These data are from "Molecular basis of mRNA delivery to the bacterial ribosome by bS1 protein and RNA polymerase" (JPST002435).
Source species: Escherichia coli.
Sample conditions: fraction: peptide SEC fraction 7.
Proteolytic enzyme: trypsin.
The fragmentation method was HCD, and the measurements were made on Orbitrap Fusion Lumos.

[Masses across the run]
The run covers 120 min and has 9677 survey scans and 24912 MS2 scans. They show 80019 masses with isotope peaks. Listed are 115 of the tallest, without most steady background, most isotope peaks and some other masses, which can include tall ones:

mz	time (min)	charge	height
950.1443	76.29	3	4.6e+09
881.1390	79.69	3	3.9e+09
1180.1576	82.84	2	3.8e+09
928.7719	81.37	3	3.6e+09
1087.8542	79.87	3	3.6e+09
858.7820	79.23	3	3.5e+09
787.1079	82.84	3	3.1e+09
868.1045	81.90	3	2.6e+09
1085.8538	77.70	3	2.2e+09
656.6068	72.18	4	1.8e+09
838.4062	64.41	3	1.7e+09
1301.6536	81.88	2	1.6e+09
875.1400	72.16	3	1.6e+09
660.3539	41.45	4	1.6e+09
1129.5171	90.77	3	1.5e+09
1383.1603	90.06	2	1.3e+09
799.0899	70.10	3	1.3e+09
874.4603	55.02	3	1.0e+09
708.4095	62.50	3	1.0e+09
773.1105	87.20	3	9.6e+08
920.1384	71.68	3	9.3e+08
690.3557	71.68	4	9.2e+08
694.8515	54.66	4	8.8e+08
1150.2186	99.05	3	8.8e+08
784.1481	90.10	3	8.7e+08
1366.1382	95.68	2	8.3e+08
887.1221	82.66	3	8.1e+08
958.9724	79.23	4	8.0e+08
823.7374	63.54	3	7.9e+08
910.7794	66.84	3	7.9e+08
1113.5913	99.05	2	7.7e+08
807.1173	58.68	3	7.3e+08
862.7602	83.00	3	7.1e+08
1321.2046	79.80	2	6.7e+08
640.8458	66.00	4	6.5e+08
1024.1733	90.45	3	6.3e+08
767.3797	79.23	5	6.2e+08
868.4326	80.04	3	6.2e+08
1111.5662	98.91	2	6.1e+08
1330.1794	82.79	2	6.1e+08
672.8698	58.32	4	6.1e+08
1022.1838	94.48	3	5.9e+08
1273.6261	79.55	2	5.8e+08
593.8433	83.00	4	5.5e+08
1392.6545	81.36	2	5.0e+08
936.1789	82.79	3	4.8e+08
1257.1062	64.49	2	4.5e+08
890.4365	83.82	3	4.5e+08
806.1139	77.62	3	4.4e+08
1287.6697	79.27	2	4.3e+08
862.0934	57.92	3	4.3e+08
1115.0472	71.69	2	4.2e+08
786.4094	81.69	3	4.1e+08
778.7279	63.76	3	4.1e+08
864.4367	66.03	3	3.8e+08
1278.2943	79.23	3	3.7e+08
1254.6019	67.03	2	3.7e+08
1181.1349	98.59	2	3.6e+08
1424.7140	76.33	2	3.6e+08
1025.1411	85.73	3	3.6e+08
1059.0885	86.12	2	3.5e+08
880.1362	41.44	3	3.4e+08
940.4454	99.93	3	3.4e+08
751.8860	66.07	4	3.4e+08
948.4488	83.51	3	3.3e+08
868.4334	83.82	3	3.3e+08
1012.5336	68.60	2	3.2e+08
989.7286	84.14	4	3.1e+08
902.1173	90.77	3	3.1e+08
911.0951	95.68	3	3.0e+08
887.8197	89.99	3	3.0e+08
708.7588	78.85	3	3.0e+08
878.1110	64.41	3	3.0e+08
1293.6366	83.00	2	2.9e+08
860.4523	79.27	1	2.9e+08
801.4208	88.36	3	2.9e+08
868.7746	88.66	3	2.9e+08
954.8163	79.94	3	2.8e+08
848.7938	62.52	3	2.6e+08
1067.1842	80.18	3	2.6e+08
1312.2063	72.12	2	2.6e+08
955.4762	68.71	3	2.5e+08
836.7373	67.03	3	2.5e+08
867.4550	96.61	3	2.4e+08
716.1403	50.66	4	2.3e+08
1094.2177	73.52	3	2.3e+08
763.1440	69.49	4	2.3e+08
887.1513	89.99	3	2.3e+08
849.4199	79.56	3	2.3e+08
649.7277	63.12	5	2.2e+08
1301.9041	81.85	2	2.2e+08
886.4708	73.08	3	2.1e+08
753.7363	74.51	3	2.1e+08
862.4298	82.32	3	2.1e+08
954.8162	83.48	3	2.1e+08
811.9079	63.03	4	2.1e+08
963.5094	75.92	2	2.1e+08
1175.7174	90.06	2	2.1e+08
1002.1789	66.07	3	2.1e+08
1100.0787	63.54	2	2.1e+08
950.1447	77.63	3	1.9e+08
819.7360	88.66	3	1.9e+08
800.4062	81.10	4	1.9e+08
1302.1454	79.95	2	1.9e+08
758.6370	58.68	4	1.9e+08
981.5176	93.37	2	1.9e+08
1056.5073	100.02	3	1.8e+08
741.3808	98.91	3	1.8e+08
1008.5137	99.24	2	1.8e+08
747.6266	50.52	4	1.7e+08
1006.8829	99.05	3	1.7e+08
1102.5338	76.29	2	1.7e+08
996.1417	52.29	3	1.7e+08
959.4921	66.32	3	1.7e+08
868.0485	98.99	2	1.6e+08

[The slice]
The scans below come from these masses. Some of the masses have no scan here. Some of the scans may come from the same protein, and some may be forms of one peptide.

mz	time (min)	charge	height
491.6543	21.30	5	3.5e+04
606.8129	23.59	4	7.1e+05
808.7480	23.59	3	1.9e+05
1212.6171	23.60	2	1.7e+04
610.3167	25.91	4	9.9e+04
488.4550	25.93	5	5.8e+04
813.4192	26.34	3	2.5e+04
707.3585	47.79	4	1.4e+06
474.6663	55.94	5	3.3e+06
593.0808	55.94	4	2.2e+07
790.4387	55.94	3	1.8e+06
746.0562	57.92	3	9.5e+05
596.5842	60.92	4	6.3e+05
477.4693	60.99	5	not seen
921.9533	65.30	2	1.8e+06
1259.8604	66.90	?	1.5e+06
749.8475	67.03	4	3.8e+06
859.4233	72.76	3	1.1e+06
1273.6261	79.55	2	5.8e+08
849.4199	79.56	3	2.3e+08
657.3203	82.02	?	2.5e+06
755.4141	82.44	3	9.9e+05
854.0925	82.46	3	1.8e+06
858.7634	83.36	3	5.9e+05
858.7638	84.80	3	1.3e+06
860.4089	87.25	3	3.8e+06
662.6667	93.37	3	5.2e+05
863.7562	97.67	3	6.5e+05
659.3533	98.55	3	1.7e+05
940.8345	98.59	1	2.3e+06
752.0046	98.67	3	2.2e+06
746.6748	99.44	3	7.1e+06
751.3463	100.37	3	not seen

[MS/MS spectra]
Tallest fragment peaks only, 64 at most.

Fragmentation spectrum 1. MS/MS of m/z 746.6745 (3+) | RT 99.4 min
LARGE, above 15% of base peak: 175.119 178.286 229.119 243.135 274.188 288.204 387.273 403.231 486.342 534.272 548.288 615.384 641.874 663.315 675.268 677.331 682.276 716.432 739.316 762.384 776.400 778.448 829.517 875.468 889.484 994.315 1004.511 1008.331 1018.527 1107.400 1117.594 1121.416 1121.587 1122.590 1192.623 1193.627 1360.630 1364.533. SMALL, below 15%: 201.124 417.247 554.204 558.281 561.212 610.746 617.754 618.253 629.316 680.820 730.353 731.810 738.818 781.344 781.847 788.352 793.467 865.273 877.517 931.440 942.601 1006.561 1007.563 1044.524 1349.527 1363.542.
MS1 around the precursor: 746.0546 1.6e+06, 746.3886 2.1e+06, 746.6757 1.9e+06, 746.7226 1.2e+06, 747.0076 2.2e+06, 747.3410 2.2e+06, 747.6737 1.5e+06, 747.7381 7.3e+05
First choice: C[Carbamidomethyl]DMVDDEE[Methyl]LLELVEMEVR
Match probability: 80%
Lower-ranked matches: something unlisted (20%)
From: Elongation factor Tu (tufA, P0A6N3), if the peptide is right
Assignments: 175.119 y1; 274.188 y2; 403.231 y3; 534.272 y4; 663.315 y5; 762.384 y6; 875.468 y7; 1004.511 y8; 1117.594 y9; 865.273 b7; 1008.331 b8; 1121.416 b9; 1363.542 b11

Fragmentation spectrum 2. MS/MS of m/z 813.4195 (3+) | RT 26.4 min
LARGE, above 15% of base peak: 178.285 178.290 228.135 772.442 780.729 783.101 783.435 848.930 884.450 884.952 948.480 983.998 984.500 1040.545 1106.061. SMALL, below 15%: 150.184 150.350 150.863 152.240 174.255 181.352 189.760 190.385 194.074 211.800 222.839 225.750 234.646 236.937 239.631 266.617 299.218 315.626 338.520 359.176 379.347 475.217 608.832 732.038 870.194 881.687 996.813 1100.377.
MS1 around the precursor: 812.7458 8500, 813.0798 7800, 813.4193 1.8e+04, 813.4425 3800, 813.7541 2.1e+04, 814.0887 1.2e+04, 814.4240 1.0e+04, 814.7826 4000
First choice: VQMLAQAAE[Methyl]EHPLHGGTGIAHTR
Match probability: 20%
Lower-ranked matches: VQMLAQAAEE[Methyl]HPLHGGTGIAHTR (20%); something unlisted (60%)
Localization is not certain.
From: Glutamine--fructose-6-phosphate aminotransferase [isomerizing] (glmS, Q8XEG2), if the peptide is right
Assignments (top candidate): 608.832 y12^2; 848.930 y16^2; 884.450 y17^2; 948.480 y18^2; 983.998 y19^2; 1040.545 y20^2; 1106.061 y21^2; 228.135 b2; 359.176 b3; 884.952 y17^2 iso1; 984.500 y19^2 iso1

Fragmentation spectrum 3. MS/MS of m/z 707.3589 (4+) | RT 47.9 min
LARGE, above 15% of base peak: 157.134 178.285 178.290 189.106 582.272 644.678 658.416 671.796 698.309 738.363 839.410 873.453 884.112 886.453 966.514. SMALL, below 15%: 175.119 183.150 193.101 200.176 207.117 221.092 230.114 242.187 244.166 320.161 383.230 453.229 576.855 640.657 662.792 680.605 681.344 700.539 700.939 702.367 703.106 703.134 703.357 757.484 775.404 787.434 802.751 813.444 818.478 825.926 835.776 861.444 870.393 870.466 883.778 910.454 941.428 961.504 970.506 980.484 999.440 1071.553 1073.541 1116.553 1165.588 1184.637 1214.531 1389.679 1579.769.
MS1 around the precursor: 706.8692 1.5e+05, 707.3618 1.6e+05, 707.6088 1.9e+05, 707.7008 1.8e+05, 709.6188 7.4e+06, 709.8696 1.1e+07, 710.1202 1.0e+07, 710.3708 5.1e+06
First choice: VGEEVEIVGIKETQKSTC[Carbamidomethyl]TGVEMFR
Match probability: 90%
From: Elongation factor Tu (tufA, P0A6N3)
Assignments: 175.119 y1; 453.229 y3; 582.272 y4; 681.344 y5; 738.363 y6; 839.410 y7; 999.440 y8; 1073.541 b20^2; 703.106 precursor-17^4; 703.357 precursor-17^4 iso1

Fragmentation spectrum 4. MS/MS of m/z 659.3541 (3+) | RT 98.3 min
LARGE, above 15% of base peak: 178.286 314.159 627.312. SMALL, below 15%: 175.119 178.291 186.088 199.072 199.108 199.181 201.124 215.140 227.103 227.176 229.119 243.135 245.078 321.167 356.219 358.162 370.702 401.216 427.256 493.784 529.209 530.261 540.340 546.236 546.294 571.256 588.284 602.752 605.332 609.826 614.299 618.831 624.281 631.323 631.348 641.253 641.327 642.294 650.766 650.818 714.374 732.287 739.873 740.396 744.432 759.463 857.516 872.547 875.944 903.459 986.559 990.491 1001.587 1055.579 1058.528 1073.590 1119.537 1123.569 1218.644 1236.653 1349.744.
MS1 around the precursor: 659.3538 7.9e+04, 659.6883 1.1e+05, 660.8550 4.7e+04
First choice: no confident match

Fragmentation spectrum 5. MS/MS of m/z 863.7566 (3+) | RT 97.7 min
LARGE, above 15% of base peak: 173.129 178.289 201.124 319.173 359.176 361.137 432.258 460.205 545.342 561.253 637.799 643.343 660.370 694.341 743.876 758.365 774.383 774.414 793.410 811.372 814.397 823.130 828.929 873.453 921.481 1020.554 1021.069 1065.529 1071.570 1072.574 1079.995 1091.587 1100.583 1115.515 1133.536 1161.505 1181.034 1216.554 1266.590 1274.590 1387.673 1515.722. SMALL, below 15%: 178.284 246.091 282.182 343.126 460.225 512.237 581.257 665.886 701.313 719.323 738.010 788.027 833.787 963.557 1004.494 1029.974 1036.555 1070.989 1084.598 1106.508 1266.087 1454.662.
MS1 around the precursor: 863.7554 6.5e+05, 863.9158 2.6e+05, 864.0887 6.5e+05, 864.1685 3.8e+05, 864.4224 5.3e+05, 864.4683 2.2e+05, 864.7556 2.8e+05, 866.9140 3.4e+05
First choice: NMITGAAQMDGAILVVAATDGPM[Oxidation]PQT
Match probability: 55%
Lower-ranked matches: something unlisted (45%)
From: Elongation factor Tu (tufA, P0A6N3), if the peptide is right
Assignments: 246.091 b2; 359.176 b3; 460.225 b4; 1161.505 b12; 1274.590 b13; 1387.673 b14

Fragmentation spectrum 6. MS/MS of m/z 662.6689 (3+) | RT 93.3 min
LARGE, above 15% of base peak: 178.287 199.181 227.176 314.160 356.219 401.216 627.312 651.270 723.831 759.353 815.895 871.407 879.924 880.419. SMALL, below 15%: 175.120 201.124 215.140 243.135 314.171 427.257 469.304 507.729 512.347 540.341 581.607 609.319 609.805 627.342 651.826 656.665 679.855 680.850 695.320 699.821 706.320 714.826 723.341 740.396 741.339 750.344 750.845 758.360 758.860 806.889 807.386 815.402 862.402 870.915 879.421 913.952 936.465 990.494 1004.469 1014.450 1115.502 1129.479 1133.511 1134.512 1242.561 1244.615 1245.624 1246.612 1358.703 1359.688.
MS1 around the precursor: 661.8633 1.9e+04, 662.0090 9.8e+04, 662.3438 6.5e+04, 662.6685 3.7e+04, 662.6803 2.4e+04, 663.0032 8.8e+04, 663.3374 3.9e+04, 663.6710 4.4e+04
First choice: ILELAGFLDSYIPEPER and an aluminium ion in place of three protons (+23.958 Da), position not fixed by the fragments
Match probability: 90%
From: Elongation factor Tu (tufA, P0A6N3)
Assignments: 175.120 y1; 401.216 y3; 627.312 y5; 314.160 y5^2; 740.396 y6; 990.494 y8; 1129.479 y9; 1242.561 y10; 695.320 y11^2; 723.831 y12^2; 759.353 y13^2; 815.895 y14^2; 880.419 y15^2; 227.176 b2; 356.219 b3; 469.304 b4; 540.341 b5; 1359.688 b12; 714.826 y12-18^2; 750.344 y13-18^2; 806.889 y14-18^2; 871.407 y15-18^2; 199.181 a2; 512.347 a5; 656.665 precursor-18^3; 215.140 internal-LE-28; 243.135 internal-LE; 314.171 internal-ELA; 427.257 internal-LELA; 750.845 y13-18^2 iso1; 807.386 y14-18^2 iso1

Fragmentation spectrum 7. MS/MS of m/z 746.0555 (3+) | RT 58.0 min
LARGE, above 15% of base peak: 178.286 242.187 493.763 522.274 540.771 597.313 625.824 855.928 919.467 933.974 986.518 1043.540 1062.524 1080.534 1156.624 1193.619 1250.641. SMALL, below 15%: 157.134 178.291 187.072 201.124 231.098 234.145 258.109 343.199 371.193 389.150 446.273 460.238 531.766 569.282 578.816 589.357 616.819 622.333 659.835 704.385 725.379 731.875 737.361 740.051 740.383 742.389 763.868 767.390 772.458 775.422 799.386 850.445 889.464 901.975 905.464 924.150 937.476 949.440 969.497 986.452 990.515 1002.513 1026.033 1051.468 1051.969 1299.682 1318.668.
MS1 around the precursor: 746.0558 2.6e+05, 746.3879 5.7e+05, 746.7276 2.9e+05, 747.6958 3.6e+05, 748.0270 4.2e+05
First choice: ISHGQVDLSE[Methyl]LGPNADELLSK
Match probability: 90%
From: Glutamine--fructose-6-phosphate aminotransferase [isomerizing] (glmS, Q8XEG2)
Assignments: 234.145 y2; 589.357 y5; 704.385 y6; 775.422 y7; 889.464 y8; 986.518 y9; 493.763 y9^2; 1043.540 y10; 522.274 y10^2; 1156.624 y11; 578.816 y11^2; 1299.682 y12; 201.124 b2; 622.333 b6; 737.361 b7; 850.445 b8; 937.476 b9; 1080.534 b10; 540.771 b10^2; 1193.619 b11; 597.313 b11^2; 1250.641 b12; 625.824 b12^2; 969.497 y9-17; 919.467 b9-18; 460.238 b9-18^2; 1062.524 b10-18; 531.766 b10-18^2; 616.819 b12-18^2; 740.051 precursor-18^3; 740.383 precursor-17^3; 187.072 internal-AD; 231.098 internal-SE[Methyl]

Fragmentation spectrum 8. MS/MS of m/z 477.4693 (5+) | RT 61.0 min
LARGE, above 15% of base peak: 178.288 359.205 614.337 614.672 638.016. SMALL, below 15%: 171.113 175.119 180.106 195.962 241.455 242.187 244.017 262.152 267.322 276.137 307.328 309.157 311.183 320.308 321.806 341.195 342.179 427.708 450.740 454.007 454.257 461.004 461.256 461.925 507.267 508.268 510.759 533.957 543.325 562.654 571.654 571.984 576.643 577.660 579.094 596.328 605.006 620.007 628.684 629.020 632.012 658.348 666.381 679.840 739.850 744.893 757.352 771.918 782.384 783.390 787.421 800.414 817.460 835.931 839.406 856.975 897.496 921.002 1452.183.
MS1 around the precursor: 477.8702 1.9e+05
First choice: unknown

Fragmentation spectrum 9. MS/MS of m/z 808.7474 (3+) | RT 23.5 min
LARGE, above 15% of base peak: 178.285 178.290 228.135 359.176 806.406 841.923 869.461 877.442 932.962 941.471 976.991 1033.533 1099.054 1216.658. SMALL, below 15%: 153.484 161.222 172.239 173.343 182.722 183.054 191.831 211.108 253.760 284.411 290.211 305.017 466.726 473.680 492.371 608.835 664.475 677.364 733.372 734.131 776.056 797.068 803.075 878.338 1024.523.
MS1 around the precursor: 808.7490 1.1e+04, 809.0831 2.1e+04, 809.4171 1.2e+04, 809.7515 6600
First choice: VQMLAQAAEEHPLHGGTGIAHTR
Match probability: 90%
From: Glutamine--fructose-6-phosphate aminotransferase [isomerizing] (glmS, Q8XEG2)
Assignments: 869.461 y9; 1216.658 y12; 608.835 y12^2; 677.364 y13^2; 806.406 y15^2; 841.923 y16^2; 877.442 y17^2; 941.471 y18^2; 976.991 y19^2; 1033.533 y20^2; 1099.054 y21^2; 228.135 b2; 359.176 b3; 733.372 y14-17^2; 932.962 y18-17^2; 1024.523 y20-18^2; 211.108 b2-17; 803.075 precursor-17^3

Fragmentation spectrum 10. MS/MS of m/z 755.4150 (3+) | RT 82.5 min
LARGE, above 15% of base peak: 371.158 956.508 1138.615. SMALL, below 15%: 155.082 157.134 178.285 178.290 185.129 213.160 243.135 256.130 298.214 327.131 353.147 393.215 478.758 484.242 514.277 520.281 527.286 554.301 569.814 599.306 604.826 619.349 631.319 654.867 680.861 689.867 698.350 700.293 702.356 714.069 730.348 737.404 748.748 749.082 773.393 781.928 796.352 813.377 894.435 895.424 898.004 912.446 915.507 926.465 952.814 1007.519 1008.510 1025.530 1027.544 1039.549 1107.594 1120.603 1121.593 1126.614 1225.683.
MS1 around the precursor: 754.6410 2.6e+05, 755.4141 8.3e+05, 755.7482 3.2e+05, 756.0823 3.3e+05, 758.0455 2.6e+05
First choice: ALIDADMPVIVVAPNNELLEK
Match probability: 90%
From: Glutamine--fructose-6-phosphate aminotransferase [isomerizing] (glmS, Q8XEG2)
Assignments: 956.508 y8; 478.758 y8^2; 1027.544 y9; 514.277 y9^2; 1126.614 y10; 1225.683 y11; 185.129 b2; 298.214 b3; 599.306 b6; 730.348 b7; 926.465 b9; 1039.549 b10; 1138.615 b11; 604.826 y11-17^2; 1120.603 b11-18; 157.134 a2; 702.356 a7

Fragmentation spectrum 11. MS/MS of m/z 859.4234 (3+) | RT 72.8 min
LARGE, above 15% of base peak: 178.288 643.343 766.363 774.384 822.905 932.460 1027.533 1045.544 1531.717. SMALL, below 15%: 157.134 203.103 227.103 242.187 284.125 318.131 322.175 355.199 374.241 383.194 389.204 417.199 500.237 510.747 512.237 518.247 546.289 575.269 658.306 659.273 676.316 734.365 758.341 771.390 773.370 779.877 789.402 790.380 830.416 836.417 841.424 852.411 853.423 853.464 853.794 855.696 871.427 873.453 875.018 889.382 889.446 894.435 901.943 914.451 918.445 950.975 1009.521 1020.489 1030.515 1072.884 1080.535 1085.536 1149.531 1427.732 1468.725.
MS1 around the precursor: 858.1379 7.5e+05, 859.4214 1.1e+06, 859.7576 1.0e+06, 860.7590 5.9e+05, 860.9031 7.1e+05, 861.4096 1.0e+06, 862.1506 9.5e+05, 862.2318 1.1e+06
First choice: TTDVTGTIE[Methyl]LPEGVEM[Oxidation]VMPGDNIK
Match probability: 90%
From: Elongation factor Tu (tufA, P0A6N3)
Assignments: 374.241 y3; 546.289 y5; 643.343 y6; 322.175 y6^2; 774.384 y7; 873.453 y8; 1020.489 y9; 510.747 y9^2; 1149.531 y10; 1531.717 y14; 766.363 y14^2; 822.905 y15^2; 894.435 y16^2; 950.975 y17^2; 1080.535 y20^2; 203.103 b2; 318.131 b3; 417.199 b4; 518.247 b5; 575.269 b6; 676.316 b7; 789.402 b8; 932.460 b9; 1045.544 b10; 1427.732 b14; 242.187 y2-18; 1085.536 y10-64; 734.365 y14-64^2; 500.237 b5-18; 658.306 b7-18; 771.390 b8-18; 914.451 b9-18; 1027.533 b10-18; 389.204 a4; 853.423 precursor-18^3; 227.103 internal-PE; 284.125 internal-PEG; 383.194 internal-PEGV; 512.237 internal-PEGVE; 659.273 internal-PEGVEM[Oxidation]

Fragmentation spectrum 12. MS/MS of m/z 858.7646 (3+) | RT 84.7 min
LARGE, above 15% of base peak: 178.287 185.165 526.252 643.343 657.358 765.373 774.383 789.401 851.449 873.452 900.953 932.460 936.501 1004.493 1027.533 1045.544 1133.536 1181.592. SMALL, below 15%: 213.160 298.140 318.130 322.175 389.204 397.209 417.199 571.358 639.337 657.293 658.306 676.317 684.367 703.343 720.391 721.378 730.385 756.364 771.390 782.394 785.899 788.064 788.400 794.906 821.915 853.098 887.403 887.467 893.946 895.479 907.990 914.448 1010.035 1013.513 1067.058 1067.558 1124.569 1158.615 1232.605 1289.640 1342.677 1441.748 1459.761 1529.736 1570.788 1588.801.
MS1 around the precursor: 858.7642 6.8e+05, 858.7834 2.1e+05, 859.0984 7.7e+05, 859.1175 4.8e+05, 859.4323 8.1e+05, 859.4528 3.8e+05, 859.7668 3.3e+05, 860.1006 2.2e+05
Relative to scan 11, this peptide measures about 1.98 Da lighter. Recurring here: that scan's b7, b8, b9, b10, y6, y6^2, y7 and y8. Moved by the same mass, divided by the ion's charge: that scan's y14 to 1529.736, y14^2 to 765.373, y15^2 to 821.915.
First choice: TTDVTGTIE[Methyl]LPE[Methyl]GVEMVMPGDNIK
Match probability: 90%
From: Elongation factor Tu (tufA, P0A6N3)
Assignments: 643.343 y6; 322.175 y6^2; 774.383 y7; 873.452 y8; 1004.493 y9; 1133.536 y10; 1232.605 y11; 1529.736 y14; 765.373 y14^2; 821.915 y15^2; 318.130 b3; 417.199 b4; 676.317 b7; 789.401 b8; 932.460 b9; 1045.544 b10; 1342.677 b13; 1441.748 b14; 1570.788 b15; 658.306 b7-18; 771.390 b8-18; 914.448 b9-18; 1027.533 b10-18; 389.204 a4; 298.140 internal-PE[Methyl]G; 397.209 internal-PE[Methyl]GV; 526.252 internal-PE[Methyl]GVE; 657.293 internal-PE[Methyl]GVEM

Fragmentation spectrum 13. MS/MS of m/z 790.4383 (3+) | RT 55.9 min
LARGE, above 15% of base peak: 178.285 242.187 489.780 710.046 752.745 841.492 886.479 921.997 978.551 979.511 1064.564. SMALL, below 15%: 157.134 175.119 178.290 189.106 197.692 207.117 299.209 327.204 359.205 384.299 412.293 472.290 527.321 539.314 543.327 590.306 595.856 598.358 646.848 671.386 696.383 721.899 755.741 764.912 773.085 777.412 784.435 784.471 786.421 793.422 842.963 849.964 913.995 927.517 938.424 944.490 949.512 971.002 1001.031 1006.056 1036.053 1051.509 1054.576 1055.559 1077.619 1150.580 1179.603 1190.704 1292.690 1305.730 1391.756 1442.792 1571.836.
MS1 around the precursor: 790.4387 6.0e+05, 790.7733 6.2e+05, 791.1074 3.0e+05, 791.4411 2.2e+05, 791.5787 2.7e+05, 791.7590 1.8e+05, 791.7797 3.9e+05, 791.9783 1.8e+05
First choice: LKGLDASIEHDIVHGLQALPSR
Match probability: 99%
From: Glutamine--fructose-6-phosphate aminotransferase [isomerizing] (glmS, Q8XEG2)
Assignments: 175.119 y1; 359.205 y3; 472.290 y4; 543.327 y5; 671.386 y6; 784.471 y7; 841.492 y8; 978.551 y9; 489.780 y9^2; 1077.619 y10; 539.314 y10^2; 1190.704 y11; 595.856 y11^2; 1305.730 y12; 1442.792 y13; 721.899 y13^2; 1571.836 y14; 786.421 y14^2; 842.963 y15^2; 886.479 y16^2; 921.997 y17^2; 979.511 y18^2; 1036.053 y19^2; 710.046 y20^3; 752.745 y21^3; 242.187 b2; 299.209 b3; 412.293 b4; 527.321 b5; 598.358 b6; 927.517 b9; 1179.603 b11; 590.306 b11^2; 1292.690 b12; 646.848 b12^2; 1391.756 b13; 696.383 b13^2; 764.912 b14^2; 793.422 b15^2; 849.964 b16^2; 913.995 b17^2; 949.512 b18^2; 1006.056 b19^2; 1054.576 b20^2; 777.412 y14-18^2; 971.002 y18-17^2; 1055.559 y20-18^2; 384.299 a4; 784.435 precursor-18^3

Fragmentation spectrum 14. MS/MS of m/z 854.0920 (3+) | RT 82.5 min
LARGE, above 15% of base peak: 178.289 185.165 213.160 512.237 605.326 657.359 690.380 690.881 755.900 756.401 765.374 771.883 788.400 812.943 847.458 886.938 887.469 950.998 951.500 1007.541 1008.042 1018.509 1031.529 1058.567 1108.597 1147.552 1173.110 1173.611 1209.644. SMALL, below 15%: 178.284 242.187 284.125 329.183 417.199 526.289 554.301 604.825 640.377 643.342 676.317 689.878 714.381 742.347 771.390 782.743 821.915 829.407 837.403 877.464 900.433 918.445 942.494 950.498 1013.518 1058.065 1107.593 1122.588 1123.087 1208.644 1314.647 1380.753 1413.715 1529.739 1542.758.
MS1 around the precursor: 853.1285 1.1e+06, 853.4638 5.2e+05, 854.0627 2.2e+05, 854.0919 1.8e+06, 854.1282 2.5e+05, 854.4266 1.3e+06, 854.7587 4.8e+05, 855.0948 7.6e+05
First choice: no confident match

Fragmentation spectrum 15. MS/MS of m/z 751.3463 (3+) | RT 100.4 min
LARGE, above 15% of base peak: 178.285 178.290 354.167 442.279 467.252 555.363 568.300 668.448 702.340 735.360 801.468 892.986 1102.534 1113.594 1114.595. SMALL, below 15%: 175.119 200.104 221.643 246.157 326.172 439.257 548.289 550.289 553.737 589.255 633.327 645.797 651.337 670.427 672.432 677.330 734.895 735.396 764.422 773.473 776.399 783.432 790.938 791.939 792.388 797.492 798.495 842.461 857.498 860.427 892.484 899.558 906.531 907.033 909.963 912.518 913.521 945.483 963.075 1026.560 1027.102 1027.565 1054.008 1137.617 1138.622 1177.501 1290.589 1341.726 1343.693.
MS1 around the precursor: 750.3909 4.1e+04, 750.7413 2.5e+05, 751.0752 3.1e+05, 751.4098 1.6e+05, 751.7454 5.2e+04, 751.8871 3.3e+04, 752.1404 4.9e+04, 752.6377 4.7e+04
First choice: no confident match

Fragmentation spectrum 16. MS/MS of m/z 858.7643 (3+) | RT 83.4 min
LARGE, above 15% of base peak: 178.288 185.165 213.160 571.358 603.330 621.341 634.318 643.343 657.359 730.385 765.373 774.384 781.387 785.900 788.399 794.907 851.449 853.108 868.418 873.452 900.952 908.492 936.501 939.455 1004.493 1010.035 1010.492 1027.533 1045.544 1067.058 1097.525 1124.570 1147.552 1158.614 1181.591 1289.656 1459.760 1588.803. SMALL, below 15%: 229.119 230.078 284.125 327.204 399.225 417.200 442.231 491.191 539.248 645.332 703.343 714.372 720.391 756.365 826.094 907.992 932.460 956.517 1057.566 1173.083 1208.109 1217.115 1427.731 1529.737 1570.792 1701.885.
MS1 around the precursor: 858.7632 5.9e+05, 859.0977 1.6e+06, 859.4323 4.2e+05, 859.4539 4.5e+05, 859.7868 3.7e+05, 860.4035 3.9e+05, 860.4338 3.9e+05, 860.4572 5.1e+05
First choice: TTDVTGTIE[Methyl]LPEGVE[Methyl]MVMPGDNIK
Match probability: 35%
Lower-ranked matches: something unlisted (65%)
From: Elongation factor Tu (tufA, P0A6N3), if the peptide is right
Assignments: 643.343 y6; 774.384 y7; 873.452 y8; 1004.493 y9; 1147.552 y10; 1529.737 y14; 765.373 y14^2; 417.200 b4; 932.460 b9; 1045.544 b10; 1427.731 b14; 1570.792 b15; 1027.533 b10-18; 284.125 internal-PEG

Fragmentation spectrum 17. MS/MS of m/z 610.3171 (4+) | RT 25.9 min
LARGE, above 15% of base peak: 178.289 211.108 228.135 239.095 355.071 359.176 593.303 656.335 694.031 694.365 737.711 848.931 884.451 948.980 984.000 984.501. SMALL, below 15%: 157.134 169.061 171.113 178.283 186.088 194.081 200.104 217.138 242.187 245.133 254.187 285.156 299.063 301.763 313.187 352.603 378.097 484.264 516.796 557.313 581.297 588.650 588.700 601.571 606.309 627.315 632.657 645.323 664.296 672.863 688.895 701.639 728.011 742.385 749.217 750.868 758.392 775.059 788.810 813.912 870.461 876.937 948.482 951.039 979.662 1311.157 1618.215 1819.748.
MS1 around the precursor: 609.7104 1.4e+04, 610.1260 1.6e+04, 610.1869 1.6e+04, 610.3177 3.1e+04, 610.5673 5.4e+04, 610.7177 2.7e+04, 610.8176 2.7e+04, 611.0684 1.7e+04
First choice: VQMLAQAAE[Methyl]EHPLHGGTGIAHTR
Match probability: 20%
Lower-ranked matches: VQMLAQAAEE[Methyl]HPLHGGTGIAHTR (20%); something unlisted (60%)
Localization is not certain.
From: Glutamine--fructose-6-phosphate aminotransferase [isomerizing] (glmS, Q8XEG2), if the peptide is right
Assignments (top candidate): 484.264 y4; 848.931 y16^2; 884.451 y17^2; 948.482 y18^2; 632.657 y18^3; 984.000 y19^2; 656.335 y19^3; 694.031 y20^3; 737.711 y21^3; 228.135 b2; 359.176 b3; 813.912 b15^2; 211.108 b2-17; 313.187 internal-LAQ; 694.365 y20^3 iso1; 948.980 y18^2 iso1; 984.501 y19^2 iso1

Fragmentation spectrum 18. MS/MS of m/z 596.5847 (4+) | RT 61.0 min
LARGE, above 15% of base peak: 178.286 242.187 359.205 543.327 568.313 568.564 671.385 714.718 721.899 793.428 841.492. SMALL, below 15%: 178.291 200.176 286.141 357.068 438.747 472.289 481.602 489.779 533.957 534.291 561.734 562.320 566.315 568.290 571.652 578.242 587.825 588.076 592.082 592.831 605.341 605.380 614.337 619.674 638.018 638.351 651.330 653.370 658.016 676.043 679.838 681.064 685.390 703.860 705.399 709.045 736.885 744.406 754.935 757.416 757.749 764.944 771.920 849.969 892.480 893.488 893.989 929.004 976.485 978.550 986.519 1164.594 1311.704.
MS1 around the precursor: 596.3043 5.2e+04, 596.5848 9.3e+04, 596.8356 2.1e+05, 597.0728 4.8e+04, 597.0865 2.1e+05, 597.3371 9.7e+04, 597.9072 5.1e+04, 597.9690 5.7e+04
Against scan 13, this peptide measures about 14.02 Da heavier. The peaks in common include that scan's y3, y4, y5, y6, y8, y9, y9^2 and y13^2. Moved by the same mass, divided by the ion's charge: scan 13's b14^2 to 771.920, y14^2 to 793.428, y15^2 to 849.969, y16^2 to 893.488, y17^2 to 929.004.
First choice: LKGLDASIE[Methyl]HDIVHGLQALPSR
Match probability: 90%
From: Glutamine--fructose-6-phosphate aminotransferase [isomerizing] (glmS, Q8XEG2)
Assignments: 359.205 y3; 472.289 y4; 543.327 y5; 671.385 y6; 841.492 y8; 978.550 y9; 489.779 y9^2; 653.370 y12^2; 721.899 y13^2; 481.602 y13^3; 793.428 y14^2; 849.969 y15^2; 893.488 y16^2; 929.004 y17^2; 619.674 y17^3; 986.519 y18^2; 658.016 y18^3; 714.718 y20^3; 757.416 y21^3; 568.313 y21^4; 242.187 b2; 685.390 b7; 771.920 b14^2; 533.957 b15^3; 571.652 b16^3; 614.337 b17^3; 638.018 b18^3; 592.082 precursor-18^4; 286.141 internal-GLD; 534.291 b15^3 iso1; 568.564 y21^4 iso1; 638.351 b18^3 iso1; 757.749 y21^3 iso1; 893.989 y16^2 iso1

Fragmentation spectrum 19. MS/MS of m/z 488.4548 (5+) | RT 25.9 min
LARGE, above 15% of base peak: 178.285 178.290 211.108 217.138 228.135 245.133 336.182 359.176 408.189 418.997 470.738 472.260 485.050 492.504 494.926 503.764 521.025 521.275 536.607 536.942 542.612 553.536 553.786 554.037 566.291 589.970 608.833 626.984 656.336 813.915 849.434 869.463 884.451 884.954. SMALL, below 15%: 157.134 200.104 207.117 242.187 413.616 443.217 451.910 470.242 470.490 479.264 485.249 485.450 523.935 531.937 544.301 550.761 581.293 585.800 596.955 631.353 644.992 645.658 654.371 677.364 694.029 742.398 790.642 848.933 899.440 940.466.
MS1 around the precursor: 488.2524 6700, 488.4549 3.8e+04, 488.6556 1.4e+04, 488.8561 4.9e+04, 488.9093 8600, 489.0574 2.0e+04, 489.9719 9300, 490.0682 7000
First choice: VQMLAQAAE[Methyl]EHPLHGGTGIAHTR
Match probability: 45%
Lower-ranked matches: VQMLAQAAEE[Methyl]HPLHGGTGIAHTR (45%)
Localization is not certain.
From: Glutamine--fructose-6-phosphate aminotransferase [isomerizing] (glmS, Q8XEG2)
Assignments (top candidate): 207.117 y3^2; 654.371 y6; 869.463 y9; 503.764 y10^2; 336.182 y10^3; 608.833 y12^2; 677.364 y13^2; 451.910 y13^3; 494.926 y14^3; 542.612 y15^3; 848.933 y16^2; 566.291 y16^3; 884.451 y17^2; 589.970 y17^3; 656.336 y19^3; 694.029 y20^3; 228.135 b2; 359.176 b3; 472.260 b4; 742.398 b7; 523.935 b14^3; 813.915 b15^2; 211.108 b2-17; 485.050 precursor-17^5; 200.104 internal-AQ; 217.138 internal-ML-28; 245.133 internal-ML; 485.249 precursor-17^5 iso1; 485.450 precursor-17^5 iso2; 849.434 y16^2 iso1; 884.954 y17^2 iso1

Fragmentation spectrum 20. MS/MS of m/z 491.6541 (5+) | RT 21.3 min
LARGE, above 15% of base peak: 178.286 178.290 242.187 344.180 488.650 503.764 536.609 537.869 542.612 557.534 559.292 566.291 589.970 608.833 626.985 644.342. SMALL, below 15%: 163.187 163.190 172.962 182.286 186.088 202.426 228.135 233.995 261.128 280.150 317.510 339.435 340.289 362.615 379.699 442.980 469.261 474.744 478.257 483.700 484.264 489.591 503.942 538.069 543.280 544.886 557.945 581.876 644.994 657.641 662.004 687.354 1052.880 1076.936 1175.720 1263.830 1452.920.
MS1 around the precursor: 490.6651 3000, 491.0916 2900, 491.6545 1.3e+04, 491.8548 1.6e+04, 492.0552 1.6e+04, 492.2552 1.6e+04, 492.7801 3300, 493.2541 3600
First choice: VQM[Oxidation]LAQAAE[Methyl]EHPLHGGTGIAHTR
Match probability: 20%
Lower-ranked matches: VQM[Oxidation]LAQAAEE[Methyl]HPLHGGTGIAHTR (20%); something unlisted (60%)
Localization is not certain.
From: Glutamine--fructose-6-phosphate aminotransferase [isomerizing] (glmS, Q8XEG2), if the peptide is right
Assignments (top candidate): 484.264 y4; 503.764 y10^2; 608.833 y12^2; 542.612 y15^3; 566.291 y16^3; 589.970 y17^3; 228.135 b2; 559.292 b5; 687.354 b6

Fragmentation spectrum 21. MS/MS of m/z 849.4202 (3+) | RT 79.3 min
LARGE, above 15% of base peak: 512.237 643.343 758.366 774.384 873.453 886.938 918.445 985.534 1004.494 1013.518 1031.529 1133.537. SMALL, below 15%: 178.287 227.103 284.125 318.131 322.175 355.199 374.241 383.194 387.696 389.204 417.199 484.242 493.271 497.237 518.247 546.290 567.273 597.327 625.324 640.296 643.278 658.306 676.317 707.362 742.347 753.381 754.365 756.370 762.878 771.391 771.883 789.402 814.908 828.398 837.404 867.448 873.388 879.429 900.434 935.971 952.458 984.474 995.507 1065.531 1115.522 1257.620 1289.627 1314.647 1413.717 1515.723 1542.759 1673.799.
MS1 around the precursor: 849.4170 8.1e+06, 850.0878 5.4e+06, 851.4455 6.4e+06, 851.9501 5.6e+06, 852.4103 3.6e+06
Relative to scan 12, this peptide measures about 28.03 Da lighter. Recurring here: scan 12's b7, b8, y6, y6^2, y7, y8, y9 and y10. Shifted by that mass: scan 12's b13 to 1314.647, b14 to 1413.717, b15 to 1542.759.
First choice: TTDVTGTIELPEGVEMVMPGDNIK
Match probability: 99%
From: Elongation factor Tu (tufA, P0A6N3)
Assignments: 374.241 y3; 546.290 y5; 643.343 y6; 322.175 y6^2; 774.384 y7; 387.696 y7^2; 873.453 y8; 1004.494 y9; 1133.537 y10; 567.273 y10^2; 1289.627 y12; 1515.723 y14; 758.366 y14^2; 814.908 y15^2; 879.429 y16^2; 935.971 y17^2; 1065.531 y20^2; 318.131 b3; 417.199 b4; 518.247 b5; 676.317 b7; 789.402 b8; 918.445 b9; 1031.529 b10; 1257.620 b12; 1314.647 b13; 1413.717 b14; 1542.759 b15; 1673.799 b16; 756.370 y7-18; 1115.522 y10-18; 658.306 b7-18; 771.391 b8-18; 900.434 b9-18; 1013.518 b10-18; 389.204 a4; 227.103 internal-PE; 284.125 internal-PEG; 383.194 internal-PEGV; 497.237 internal-PGDNI; 512.237 internal-PEGVE; 643.278 internal-PEGVEM

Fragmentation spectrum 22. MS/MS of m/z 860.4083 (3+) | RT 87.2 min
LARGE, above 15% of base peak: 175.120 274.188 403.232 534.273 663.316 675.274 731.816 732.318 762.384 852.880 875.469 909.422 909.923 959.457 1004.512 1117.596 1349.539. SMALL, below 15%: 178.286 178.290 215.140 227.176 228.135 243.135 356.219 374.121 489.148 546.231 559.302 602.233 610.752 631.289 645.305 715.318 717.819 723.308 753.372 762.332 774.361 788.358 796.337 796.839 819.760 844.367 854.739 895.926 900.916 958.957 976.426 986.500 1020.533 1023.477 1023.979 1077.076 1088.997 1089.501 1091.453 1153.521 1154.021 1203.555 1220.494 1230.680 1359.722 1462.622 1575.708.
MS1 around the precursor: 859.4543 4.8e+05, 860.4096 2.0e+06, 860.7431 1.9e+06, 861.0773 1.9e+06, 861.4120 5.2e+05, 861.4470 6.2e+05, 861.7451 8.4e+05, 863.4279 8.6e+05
First choice: LNKC[Carbamidomethyl]DMVDDEELLELVEMEVR
Match probability: 99%
From: Elongation factor Tu (tufA, P0A6N3)
Assignments: 175.120 y1; 274.188 y2; 403.232 y3; 534.273 y4; 663.316 y5; 762.384 y6; 875.469 y7; 1004.512 y8; 1117.596 y9; 559.302 y9^2; 1230.680 y10; 1359.722 y11; 228.135 b2; 631.289 b5; 762.332 b6; 976.426 b8; 1091.453 b9; 546.231 b9^2; 1220.494 b10; 610.752 b10^2; 1349.539 b11; 675.274 b11^2; 1462.622 b12; 731.816 b12^2; 1575.708 b13; 788.358 b13^2; 852.880 b14^2; 909.422 b15^2; 958.957 b16^2; 1023.477 b17^2; 1088.997 b18^2; 1153.521 b19^2; 645.305 y5-18; 986.500 y8-18; 1023.979 y17-17^2; 844.367 b7-17; 602.233 b10-17^2; 723.308 b12-17^2; 900.916 b15-17^2; 854.739 precursor-17^3; 215.140 internal-EL-28; 227.176 internal-LL; 243.135 internal-EL; 356.219 internal-ELL; 374.121 internal-DEE; 489.148 internal-DDEE; 732.318 b12^2 iso1; 909.923 b15^2 iso1; 959.457 b16^2 iso1; 1089.501 b18^2 iso1; 1154.021 b19^2 iso1

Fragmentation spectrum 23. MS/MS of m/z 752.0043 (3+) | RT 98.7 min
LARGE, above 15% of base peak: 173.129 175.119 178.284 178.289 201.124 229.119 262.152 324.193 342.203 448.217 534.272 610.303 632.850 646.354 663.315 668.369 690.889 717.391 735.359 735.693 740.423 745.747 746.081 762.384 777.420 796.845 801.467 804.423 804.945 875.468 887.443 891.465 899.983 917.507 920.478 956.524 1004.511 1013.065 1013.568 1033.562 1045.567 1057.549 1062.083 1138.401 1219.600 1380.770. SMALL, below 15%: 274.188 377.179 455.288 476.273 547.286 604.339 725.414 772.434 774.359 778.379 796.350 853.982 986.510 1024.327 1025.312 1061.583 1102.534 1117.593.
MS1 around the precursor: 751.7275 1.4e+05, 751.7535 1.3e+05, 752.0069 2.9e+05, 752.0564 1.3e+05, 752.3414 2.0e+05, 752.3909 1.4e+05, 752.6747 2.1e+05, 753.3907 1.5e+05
First choice: unknown

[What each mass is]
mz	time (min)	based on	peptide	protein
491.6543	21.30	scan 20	VQM[Oxidation]LAQAAE[Methyl]EHPLHGGTGIAHTR (only a guess)	glmS, if the peptide is right
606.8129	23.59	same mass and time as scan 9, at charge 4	VQMLAQAAEEHPLHGGTGIAHTR	glmS
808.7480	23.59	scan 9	VQMLAQAAEEHPLHGGTGIAHTR	glmS
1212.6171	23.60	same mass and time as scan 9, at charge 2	VQMLAQAAEEHPLHGGTGIAHTR	glmS
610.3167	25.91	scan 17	VQMLAQAAE[Methyl]EHPLHGGTGIAHTR (only a guess)	glmS, if the peptide is right
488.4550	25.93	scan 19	VQMLAQAAE[Methyl]EHPLHGGTGIAHTR (site uncertain)	glmS
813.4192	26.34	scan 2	VQMLAQAAE[Methyl]EHPLHGGTGIAHTR (only a guess)	glmS, if the peptide is right
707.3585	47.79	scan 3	VGEEVEIVGIKETQKSTC[Carbamidomethyl]TGVEMFR	tufA
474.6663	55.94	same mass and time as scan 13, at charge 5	LKGLDASIEHDIVHGLQALPSR	glmS
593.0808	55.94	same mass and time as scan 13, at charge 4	LKGLDASIEHDIVHGLQALPSR	glmS
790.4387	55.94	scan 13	LKGLDASIEHDIVHGLQALPSR	glmS
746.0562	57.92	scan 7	ISHGQVDLSE[Methyl]LGPNADELLSK	glmS
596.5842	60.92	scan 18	LKGLDASIE[Methyl]HDIVHGLQALPSR	glmS
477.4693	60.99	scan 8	unknown	-
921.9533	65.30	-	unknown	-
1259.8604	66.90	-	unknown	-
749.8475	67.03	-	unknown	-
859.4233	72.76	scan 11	TTDVTGTIE[Methyl]LPEGVEM[Oxidation]VMPGDNIK	tufA
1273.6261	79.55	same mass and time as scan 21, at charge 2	TTDVTGTIELPEGVEMVMPGDNIK	tufA
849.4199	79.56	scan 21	TTDVTGTIELPEGVEMVMPGDNIK	tufA
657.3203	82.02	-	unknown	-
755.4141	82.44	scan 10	ALIDADMPVIVVAPNNELLEK	glmS
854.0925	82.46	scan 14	unknown	-
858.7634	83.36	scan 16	TTDVTGTIE[Methyl]LPEGVE[Methyl]MVMPGDNIK (only a guess)	tufA, if the peptide is right
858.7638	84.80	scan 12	TTDVTGTIE[Methyl]LPE[Methyl]GVEMVMPGDNIK	tufA
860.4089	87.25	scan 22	LNKC[Carbamidomethyl]DMVDDEELLELVEMEVR	tufA
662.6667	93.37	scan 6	ILELAGFLDSYIPEPER with an aluminium ion in place of three protons (+23.958 Da) (unlocalised)	tufA
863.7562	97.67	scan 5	NMITGAAQMDGAILVVAATDGPM[Oxidation]PQT (uncertain)	tufA, if the peptide is right
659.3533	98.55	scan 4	unknown	-
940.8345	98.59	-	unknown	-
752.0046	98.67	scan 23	unknown	-
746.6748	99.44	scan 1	C[Carbamidomethyl]DMVDDEE[Methyl]LLELVEMEVR (uncertain)	tufA, if the peptide is right
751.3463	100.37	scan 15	unknown	-

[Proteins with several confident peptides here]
- Scans 3, 6, 11, 12, 21 and 22: 4 peptides of Elongation factor Tu (tufA, P0A6N3). These scans cover residues 135-155, 189-205, 239-263 and 335-358 of its 394 residues. Scans 1, 5 and 16 may belong here too.
- Scans 7, 9, 10, 13, 18 and 19: 4 peptides of Glutamine--fructose-6-phosphate aminotransferase [isomerizing] (glmS, Q8XEG2). These scans cover residues 52-74, 272-292, 423-444 and 509-529 of its 609 residues. Scans 2, 17 and 20 may belong here too.